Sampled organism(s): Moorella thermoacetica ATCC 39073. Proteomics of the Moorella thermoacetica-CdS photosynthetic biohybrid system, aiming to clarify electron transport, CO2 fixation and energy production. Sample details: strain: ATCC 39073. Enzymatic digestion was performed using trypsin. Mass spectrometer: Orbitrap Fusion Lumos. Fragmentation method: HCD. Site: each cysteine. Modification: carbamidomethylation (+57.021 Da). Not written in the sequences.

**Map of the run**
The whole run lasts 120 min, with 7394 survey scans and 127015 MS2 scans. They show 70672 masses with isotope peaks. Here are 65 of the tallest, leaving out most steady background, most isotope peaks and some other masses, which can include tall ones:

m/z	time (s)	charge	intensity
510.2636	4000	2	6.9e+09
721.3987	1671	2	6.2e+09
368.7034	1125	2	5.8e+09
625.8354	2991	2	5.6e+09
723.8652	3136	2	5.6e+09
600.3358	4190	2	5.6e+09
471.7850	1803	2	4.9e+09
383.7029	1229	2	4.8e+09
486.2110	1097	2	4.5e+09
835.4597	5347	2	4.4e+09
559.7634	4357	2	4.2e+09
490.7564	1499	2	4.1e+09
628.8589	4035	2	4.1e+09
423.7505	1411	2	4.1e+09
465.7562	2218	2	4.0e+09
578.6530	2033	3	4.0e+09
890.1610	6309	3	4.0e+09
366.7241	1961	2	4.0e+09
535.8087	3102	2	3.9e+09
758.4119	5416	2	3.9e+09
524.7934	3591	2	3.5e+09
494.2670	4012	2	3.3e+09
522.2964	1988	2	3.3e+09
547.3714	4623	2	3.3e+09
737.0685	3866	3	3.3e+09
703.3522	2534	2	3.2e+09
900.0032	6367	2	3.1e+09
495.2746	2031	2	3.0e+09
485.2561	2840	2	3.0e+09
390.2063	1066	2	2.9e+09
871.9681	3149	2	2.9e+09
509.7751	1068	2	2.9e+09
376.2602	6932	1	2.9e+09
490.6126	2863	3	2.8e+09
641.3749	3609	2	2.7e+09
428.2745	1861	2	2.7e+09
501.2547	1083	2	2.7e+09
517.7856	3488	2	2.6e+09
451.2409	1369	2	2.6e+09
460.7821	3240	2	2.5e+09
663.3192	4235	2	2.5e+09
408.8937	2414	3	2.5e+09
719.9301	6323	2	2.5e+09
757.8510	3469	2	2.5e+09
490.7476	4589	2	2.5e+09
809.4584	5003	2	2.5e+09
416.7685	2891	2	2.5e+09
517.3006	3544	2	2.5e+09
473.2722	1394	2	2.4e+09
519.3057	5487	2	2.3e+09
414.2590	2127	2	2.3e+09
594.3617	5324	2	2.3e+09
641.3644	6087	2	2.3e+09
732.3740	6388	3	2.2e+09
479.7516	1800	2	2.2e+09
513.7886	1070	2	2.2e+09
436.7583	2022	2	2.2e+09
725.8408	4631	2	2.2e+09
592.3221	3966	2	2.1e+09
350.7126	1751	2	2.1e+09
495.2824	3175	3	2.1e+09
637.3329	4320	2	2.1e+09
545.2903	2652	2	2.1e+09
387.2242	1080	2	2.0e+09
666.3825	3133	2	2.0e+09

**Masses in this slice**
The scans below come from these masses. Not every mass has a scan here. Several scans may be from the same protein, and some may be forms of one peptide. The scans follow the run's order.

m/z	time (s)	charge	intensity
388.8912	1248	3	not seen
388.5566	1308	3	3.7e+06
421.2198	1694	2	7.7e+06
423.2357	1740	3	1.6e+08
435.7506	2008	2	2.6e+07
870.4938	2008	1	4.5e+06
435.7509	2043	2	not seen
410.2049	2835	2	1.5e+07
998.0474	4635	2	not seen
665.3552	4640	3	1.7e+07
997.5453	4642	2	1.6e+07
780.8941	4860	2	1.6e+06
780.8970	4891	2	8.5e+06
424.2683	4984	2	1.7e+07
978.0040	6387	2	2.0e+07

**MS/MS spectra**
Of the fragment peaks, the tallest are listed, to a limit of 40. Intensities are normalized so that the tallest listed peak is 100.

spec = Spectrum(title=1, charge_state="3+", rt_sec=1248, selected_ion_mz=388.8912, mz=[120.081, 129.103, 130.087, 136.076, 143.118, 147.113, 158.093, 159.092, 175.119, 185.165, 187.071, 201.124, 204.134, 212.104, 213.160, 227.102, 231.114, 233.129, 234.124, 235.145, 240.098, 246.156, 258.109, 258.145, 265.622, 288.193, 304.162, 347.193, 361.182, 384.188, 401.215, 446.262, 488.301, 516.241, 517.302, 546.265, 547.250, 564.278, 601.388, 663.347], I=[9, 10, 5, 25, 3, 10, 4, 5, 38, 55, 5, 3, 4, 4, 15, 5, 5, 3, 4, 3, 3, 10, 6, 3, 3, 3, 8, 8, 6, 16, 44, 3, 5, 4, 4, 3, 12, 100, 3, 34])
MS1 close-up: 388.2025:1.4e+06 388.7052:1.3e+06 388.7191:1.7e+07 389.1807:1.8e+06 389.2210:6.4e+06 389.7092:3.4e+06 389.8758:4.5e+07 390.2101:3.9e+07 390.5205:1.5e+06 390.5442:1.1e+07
Top hit: unknown

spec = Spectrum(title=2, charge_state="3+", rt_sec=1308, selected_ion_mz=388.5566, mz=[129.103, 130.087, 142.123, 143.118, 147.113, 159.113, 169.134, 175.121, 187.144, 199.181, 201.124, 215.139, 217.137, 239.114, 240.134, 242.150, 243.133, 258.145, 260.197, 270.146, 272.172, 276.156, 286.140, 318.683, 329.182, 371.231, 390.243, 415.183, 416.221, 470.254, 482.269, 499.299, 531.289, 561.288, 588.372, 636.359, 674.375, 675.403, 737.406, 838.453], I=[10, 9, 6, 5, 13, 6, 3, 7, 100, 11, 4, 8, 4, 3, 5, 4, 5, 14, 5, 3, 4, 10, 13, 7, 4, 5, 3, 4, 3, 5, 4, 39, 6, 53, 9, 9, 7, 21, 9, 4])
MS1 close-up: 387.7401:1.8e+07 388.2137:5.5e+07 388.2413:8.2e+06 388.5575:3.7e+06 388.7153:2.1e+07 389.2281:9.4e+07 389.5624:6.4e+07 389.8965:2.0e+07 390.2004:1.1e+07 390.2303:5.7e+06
Top hit: HRLPVEIDGK
Reliability: possible
Protein: Indolepyruvate oxidoreductase subunit IorA (Moth_0935, Q2RJY7), if the peptide is right
Annotated peaks: 147.113 -> y1; 561.288 -> y5; 129.103 -> y1-18; 130.087 -> y1-17; 276.156 -> b2-18
Likely co-fragmented peptide: LLTTTHPNIR/3 at m/z 389.23, with 175.121 -> y1; 499.299 -> y4; 636.359 -> y5; 737.406 -> y6; 838.453 -> y7

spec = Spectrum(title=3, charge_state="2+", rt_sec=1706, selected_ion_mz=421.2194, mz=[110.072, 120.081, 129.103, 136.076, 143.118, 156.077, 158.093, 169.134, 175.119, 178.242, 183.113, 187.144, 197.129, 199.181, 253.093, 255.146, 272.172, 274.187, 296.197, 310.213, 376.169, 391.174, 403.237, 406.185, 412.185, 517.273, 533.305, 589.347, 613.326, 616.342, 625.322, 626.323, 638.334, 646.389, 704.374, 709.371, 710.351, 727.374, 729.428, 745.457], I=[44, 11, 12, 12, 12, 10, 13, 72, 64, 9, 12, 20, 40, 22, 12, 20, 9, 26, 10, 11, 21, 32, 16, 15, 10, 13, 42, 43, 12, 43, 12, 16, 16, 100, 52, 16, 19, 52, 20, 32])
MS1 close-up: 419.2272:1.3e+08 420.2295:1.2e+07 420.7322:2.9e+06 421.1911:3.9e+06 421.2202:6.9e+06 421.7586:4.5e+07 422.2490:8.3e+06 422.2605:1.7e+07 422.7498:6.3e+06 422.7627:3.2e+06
Top hit: HN(+0.98)GFLPR
Reliability: confident
Protein: Indolepyruvate oxidoreductase subunit IorA (Moth_0935, Q2RJY7)
Annotated peaks: 175.119 -> y1; 272.172 -> y2; 589.347 -> y5; 704.374 -> y6; 253.093 -> b2; 158.093 -> y1-17; 255.146 -> y2-17; 110.072 -> H immonium; 120.081 -> F immonium

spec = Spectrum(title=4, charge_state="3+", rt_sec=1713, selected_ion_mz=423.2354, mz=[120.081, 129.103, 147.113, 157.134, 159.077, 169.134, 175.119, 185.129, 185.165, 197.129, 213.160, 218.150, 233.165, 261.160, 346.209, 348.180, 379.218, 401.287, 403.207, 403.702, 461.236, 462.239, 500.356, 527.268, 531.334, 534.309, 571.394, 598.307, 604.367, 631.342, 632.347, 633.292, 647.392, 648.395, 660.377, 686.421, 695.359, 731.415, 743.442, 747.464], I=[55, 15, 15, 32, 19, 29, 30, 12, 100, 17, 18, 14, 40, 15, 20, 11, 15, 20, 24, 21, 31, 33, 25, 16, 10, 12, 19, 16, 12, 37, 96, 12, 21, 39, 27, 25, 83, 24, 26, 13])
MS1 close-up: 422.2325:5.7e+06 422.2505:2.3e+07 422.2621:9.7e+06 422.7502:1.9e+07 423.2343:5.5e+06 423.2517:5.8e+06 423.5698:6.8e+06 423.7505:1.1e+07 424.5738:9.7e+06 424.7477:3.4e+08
Top hit: FLAIQPAGTHGR
Reliability: probable
Protein: Indolepyruvate oxidoreductase subunit IorA (Moth_0935, Q2RJY7)
Annotated peaks: 175.119 -> y1; 527.268 -> y5; 598.307 -> y6; 695.359 -> y7; 348.180 -> y7(2+); 261.160 -> b2; 403.207 -> y8-18(2+); 403.702 -> y8-17(2+); 233.165 -> a2; 120.081 -> F immonium

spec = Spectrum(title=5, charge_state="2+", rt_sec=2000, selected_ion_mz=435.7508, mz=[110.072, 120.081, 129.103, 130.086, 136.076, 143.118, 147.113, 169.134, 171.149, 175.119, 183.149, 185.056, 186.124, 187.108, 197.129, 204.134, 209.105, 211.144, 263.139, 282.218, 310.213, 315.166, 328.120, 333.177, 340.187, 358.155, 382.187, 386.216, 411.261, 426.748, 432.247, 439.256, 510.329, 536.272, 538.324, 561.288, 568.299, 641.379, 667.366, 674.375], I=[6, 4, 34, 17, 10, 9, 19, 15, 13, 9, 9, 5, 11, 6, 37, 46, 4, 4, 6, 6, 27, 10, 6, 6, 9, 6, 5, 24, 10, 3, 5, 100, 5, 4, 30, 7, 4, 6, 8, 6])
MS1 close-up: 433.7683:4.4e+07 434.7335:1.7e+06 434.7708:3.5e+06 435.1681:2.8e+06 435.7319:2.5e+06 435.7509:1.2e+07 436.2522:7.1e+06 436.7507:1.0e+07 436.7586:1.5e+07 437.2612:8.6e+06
Top hit: LPVEIDGK
Reliability: probable
Protein: Indolepyruvate oxidoreductase subunit IorA (Moth_0935, Q2RJY7)
Annotated peaks: 147.113 -> y1; 204.134 -> y2; 432.247 -> y4; 561.288 -> y5; 211.144 -> b2; 310.213 -> b3; 439.256 -> b4; 667.366 -> b6; 129.103 -> y1-18; 130.086 -> y1-17; 186.124 -> y2-18; 187.108 -> y2-17; 183.149 -> a2; 282.218 -> a3; 411.261 -> a4; 426.748 -> prec-18(2+); 169.134 -> int PV-28; 197.129 -> int PV

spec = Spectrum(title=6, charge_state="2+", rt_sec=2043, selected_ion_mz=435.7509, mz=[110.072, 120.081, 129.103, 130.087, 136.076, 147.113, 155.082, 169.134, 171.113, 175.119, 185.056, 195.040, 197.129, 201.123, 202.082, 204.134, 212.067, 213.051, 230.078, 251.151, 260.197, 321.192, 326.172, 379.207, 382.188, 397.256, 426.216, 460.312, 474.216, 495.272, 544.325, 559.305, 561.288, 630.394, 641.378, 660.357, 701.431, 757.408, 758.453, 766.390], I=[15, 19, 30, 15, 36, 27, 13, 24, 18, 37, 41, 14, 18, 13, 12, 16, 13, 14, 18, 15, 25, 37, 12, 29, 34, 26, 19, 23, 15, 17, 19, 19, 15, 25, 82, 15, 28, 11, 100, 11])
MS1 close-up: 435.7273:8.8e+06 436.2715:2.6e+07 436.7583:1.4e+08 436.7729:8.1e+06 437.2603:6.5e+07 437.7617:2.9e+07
Same precursor as scan 5. The peaks in common include scan 5's y1, y2 and y5.
Top hit: LPVEIDGK
Reliability: probable
Protein: Indolepyruvate oxidoreductase subunit IorA (Moth_0935, Q2RJY7)
Annotated peaks: 147.113 -> y1; 204.134 -> y2; 561.288 -> y5; 660.357 -> y6; 757.408 -> y7; 379.207 -> y7(2+); 129.103 -> y1-18; 130.087 -> y1-17

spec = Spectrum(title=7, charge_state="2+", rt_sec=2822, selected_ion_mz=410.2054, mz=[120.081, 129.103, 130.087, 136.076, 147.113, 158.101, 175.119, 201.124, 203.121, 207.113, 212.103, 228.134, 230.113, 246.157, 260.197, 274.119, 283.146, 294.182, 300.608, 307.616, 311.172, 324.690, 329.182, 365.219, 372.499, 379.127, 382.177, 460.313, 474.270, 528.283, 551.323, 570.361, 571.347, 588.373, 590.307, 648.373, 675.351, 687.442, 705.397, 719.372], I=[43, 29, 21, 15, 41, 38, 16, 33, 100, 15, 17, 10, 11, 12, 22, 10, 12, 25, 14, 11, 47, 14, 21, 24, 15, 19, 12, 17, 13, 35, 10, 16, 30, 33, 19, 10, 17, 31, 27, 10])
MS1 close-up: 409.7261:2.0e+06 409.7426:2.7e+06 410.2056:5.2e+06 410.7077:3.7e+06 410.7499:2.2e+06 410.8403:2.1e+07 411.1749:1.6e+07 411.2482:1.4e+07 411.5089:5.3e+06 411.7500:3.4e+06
Top hit: GSFYAFK
Reliability: confident
Protein: Indolepyruvate oxidoreductase subunit IorA (Moth_0935, Q2RJY7)
Annotated peaks: 147.113 -> y1; 294.182 -> y2; 365.219 -> y3; 528.283 -> y4; 675.351 -> y5; 129.103 -> y1-18; 130.087 -> y1-17; 274.119 -> b3-18; 382.177 -> int FYA; 120.081 -> F immonium; 136.076 -> Y immonium

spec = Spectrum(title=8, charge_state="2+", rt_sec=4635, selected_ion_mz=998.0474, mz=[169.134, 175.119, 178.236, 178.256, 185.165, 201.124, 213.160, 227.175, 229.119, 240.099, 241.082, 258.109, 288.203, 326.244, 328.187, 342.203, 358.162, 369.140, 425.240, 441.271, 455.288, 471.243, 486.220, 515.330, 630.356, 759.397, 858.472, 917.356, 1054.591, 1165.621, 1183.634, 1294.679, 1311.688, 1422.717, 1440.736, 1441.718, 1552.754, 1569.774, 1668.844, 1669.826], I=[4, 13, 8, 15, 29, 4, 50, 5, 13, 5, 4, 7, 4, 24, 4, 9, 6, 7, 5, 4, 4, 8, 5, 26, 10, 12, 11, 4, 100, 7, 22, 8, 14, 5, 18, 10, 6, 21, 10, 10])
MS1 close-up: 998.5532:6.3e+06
Top hit: VLIVEEQEPVVEDQVIR as its M+1 isotope
Reliability: confident
Protein: Indolepyruvate oxidoreductase subunit IorA (Moth_0935, Q2RJY7)
Annotated peaks: 175.119 -> y1; 288.203 -> y2; 515.330 -> y4; 630.356 -> y5; 759.397 -> y6; 858.472 -> y7; 1054.591 -> y9; 1183.634 -> y10; 1311.688 -> y11; 1440.736 -> y12; 1569.774 -> y13; 1668.844 -> y14; 213.160 -> b2; 326.244 -> b3; 1165.621 -> y10-18; 1422.717 -> y12-18; 1552.754 -> y13-17; 185.165 -> a2; 201.124 -> int VE-28; 227.175 -> int LI; 229.119 -> int VE; 240.099 -> int EQ-18; 258.109 -> int EQ; 328.187 -> int VVE; 342.203 -> int IVE; 358.162 -> int VEE; 425.240 -> int EPVV; 455.288 -> int LIVE; 471.243 -> int IVEE; 486.220 -> int VEEQ

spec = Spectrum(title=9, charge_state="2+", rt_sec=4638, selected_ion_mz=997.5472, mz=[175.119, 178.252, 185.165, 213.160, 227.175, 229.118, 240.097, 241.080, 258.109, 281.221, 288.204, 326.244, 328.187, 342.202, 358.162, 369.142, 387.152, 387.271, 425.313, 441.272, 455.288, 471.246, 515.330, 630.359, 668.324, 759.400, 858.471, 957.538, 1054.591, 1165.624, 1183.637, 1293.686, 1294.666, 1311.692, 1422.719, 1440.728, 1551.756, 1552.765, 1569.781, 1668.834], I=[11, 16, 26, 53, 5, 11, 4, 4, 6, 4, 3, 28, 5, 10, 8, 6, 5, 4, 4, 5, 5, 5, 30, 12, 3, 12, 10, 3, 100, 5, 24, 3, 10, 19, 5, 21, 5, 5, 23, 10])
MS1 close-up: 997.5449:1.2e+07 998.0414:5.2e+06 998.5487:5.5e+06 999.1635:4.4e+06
Top hit: VLIVEEQEPVVEDQVIR
Reliability: confident
Protein: Indolepyruvate oxidoreductase subunit IorA (Moth_0935, Q2RJY7)
Annotated peaks: 175.119 -> y1; 288.204 -> y2; 387.271 -> y3; 515.330 -> y4; 630.359 -> y5; 759.400 -> y6; 858.471 -> y7; 957.538 -> y8; 1054.591 -> y9; 1183.637 -> y10; 1311.692 -> y11; 1440.728 -> y12; 1569.781 -> y13; 1668.834 -> y14; 213.160 -> b2; 326.244 -> b3; 425.313 -> b4; 1165.624 -> y10-18; 1293.686 -> y11-18; 1294.666 -> y11-17; 1422.719 -> y12-18; 1551.756 -> y13-18; 185.165 -> a2; 227.175 -> int LI; 229.118 -> int VE; 240.097 -> int EQ-18; 258.109 -> int EQ; 328.187 -> int VVE; 342.202 -> int IVE; 358.162 -> int VEE; 369.142 -> int EEQ-18; 387.152 -> int EEQ; 455.288 -> int LIVE; 471.246 -> int IVEE; 668.324 -> int PVVEDQ; 1552.765 -> y13-18 13C

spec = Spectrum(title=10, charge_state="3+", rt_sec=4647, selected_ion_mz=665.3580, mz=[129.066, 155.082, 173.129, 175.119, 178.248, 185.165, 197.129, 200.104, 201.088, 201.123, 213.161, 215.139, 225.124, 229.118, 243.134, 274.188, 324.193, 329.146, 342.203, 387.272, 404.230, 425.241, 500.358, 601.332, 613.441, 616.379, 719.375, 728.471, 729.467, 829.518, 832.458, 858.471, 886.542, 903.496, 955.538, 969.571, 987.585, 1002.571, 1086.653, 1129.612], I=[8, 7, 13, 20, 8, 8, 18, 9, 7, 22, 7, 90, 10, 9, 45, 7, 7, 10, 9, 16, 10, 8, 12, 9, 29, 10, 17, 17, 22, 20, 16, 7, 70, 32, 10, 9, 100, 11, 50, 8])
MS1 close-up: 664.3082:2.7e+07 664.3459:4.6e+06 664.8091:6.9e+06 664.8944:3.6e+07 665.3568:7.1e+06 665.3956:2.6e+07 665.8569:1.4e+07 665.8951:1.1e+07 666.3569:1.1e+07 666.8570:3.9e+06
Top hit: VLIVEEQEPVVEDQVIR
Reliability: unlikely
Lower-ranked matches: LELHHAYWNRQELKR as its M+1 isotope - unlikely
More than one sequence is compatible with the scan.
Protein: Indolepyruvate oxidoreductase subunit IorA (Moth_0935, Q2RJY7), if the peptide is right
Annotated peaks (best match): 175.119 -> y1; 387.272 -> y3; 858.471 -> y7; 213.161 -> b2; 185.165 -> a2

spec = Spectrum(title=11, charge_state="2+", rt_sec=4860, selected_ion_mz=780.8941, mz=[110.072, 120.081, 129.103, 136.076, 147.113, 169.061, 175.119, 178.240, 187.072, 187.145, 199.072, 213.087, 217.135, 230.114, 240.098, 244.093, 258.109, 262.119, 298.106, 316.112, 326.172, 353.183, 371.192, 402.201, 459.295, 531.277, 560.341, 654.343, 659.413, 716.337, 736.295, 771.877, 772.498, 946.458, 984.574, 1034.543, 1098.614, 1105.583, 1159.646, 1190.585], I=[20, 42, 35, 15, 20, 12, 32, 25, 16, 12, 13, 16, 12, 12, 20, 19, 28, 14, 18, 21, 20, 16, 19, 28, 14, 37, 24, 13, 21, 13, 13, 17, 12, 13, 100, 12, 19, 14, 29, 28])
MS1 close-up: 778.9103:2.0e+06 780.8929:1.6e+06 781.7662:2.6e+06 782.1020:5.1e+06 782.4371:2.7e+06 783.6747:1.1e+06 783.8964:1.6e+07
Top hit: EGEFNPDIVTGALAK
Reliability: probable
Protein: Indolepyruvate oxidoreductase subunit IorA (Moth_0935, Q2RJY7)
Annotated peaks: 147.113 -> y1; 459.295 -> y5; 560.341 -> y6; 659.413 -> y7; 772.498 -> y8; 984.574 -> y10; 1098.614 -> y11; 187.072 -> b2; 316.112 -> b3; 129.103 -> y1-18; 169.061 -> b2-18; 298.106 -> b3-18; 230.114 -> int TGA; 326.172 -> int PDI; 120.081 -> F immonium

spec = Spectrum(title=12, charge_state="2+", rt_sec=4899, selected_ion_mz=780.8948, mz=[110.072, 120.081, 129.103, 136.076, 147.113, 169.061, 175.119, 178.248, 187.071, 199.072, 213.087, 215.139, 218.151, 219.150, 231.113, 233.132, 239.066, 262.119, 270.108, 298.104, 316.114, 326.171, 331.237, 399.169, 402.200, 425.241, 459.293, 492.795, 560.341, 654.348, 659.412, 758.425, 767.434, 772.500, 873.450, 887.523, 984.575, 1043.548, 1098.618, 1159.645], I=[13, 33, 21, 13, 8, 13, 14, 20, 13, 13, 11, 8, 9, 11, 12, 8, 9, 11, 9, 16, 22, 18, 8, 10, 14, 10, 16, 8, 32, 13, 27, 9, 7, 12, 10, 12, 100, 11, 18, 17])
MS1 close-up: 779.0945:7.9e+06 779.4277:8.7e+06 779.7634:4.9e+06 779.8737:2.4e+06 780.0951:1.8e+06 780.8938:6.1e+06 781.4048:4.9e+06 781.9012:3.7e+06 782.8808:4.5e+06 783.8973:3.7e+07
The same precursor as scan 11. Recurring here: that scan's b3, y1, y5, y6, y7, y8, y10 and y11.
Top hit: EGEFNPDIVTGALAK
Reliability: probable
Protein: Indolepyruvate oxidoreductase subunit IorA (Moth_0935, Q2RJY7)
Annotated peaks: 147.113 -> y1; 218.151 -> y2; 331.237 -> y3; 459.293 -> y5; 560.341 -> y6; 659.412 -> y7; 772.500 -> y8; 887.523 -> y9; 984.575 -> y10; 492.795 -> y10(2+); 1098.618 -> y11; 187.071 -> b2; 316.114 -> b3; 129.103 -> y1-18; 169.061 -> b2-18; 298.104 -> b3-18; 213.087 -> int PD; 262.119 -> int FN; 326.171 -> int PDI; 425.241 -> int PDIV; 120.081 -> F immonium

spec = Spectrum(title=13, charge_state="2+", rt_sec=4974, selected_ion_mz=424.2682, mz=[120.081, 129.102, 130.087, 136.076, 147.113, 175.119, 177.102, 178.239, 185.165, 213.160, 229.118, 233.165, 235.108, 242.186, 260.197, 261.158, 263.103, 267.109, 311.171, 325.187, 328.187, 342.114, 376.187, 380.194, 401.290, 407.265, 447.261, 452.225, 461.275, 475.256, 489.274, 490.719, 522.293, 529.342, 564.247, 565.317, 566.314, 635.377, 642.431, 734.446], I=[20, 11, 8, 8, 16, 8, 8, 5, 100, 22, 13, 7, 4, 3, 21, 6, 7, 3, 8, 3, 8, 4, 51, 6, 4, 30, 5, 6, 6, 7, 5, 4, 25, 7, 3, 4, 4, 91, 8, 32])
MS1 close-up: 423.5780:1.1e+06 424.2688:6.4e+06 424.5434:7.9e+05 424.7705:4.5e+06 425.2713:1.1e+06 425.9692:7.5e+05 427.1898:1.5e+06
Top hit: LVIDFLK
Reliability: confident
Protein: Indolepyruvate oxidoreductase subunit IorA (Moth_0935, Q2RJY7)
Annotated peaks: 147.113 -> y1; 260.197 -> y2; 407.265 -> y3; 522.293 -> y4; 635.377 -> y5; 734.446 -> y6; 213.160 -> b2; 129.102 -> y1-18; 130.087 -> y1-17; 242.186 -> y2-18; 185.165 -> a2; 229.118 -> int ID; 233.165 -> int FL-28; 235.108 -> int DF-28; 261.158 -> int FL; 263.103 -> int DF; 328.187 -> int VID; 376.187 -> int IDF; 475.256 -> int VIDF; 489.274 -> int IDFL; 120.081 -> F immonium

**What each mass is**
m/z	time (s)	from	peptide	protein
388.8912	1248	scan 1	not assigned	-
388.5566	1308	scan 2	HRLPVEIDGK (uncertain)	Indolepyruvate oxidoreductase subunit IorA (Q2RJY7), if the peptide is right
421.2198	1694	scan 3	HN(+0.98)GFLPR	Indolepyruvate oxidoreductase subunit IorA (Q2RJY7)
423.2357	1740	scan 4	FLAIQPAGTHGR	Indolepyruvate oxidoreductase subunit IorA (Q2RJY7)
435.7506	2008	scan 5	LPVEIDGK	Indolepyruvate oxidoreductase subunit IorA (Q2RJY7)
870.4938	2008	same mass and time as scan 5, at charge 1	LPVEIDGK	Indolepyruvate oxidoreductase subunit IorA (Q2RJY7)
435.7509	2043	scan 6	LPVEIDGK	Indolepyruvate oxidoreductase subunit IorA (Q2RJY7)
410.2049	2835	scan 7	GSFYAFK	Indolepyruvate oxidoreductase subunit IorA (Q2RJY7)
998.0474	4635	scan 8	VLIVEEQEPVVEDQVIR as its M+1 isotope	Indolepyruvate oxidoreductase subunit IorA (Q2RJY7)
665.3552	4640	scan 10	VLIVEEQEPVVEDQVIR (only a guess)	Indolepyruvate oxidoreductase subunit IorA (Q2RJY7), if the peptide is right
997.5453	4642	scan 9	VLIVEEQEPVVEDQVIR	Indolepyruvate oxidoreductase subunit IorA (Q2RJY7)
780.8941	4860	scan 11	EGEFNPDIVTGALAK	Indolepyruvate oxidoreductase subunit IorA (Q2RJY7)
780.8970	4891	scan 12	EGEFNPDIVTGALAK	Indolepyruvate oxidoreductase subunit IorA (Q2RJY7)
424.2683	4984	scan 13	LVIDFLK	Indolepyruvate oxidoreductase subunit IorA (Q2RJY7)
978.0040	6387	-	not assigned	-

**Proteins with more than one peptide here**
- Scans 3, 4, 5, 6, 7, 8, 9, 11, 12 and 13: 7 peptides of Indolepyruvate oxidoreductase subunit IorA (Moth_0935, Q2RJY7). These scans cover residues 269-275, 280-296, 303-344 and 365-371 of its 592 residues. Scans 2 and 10 may belong here too.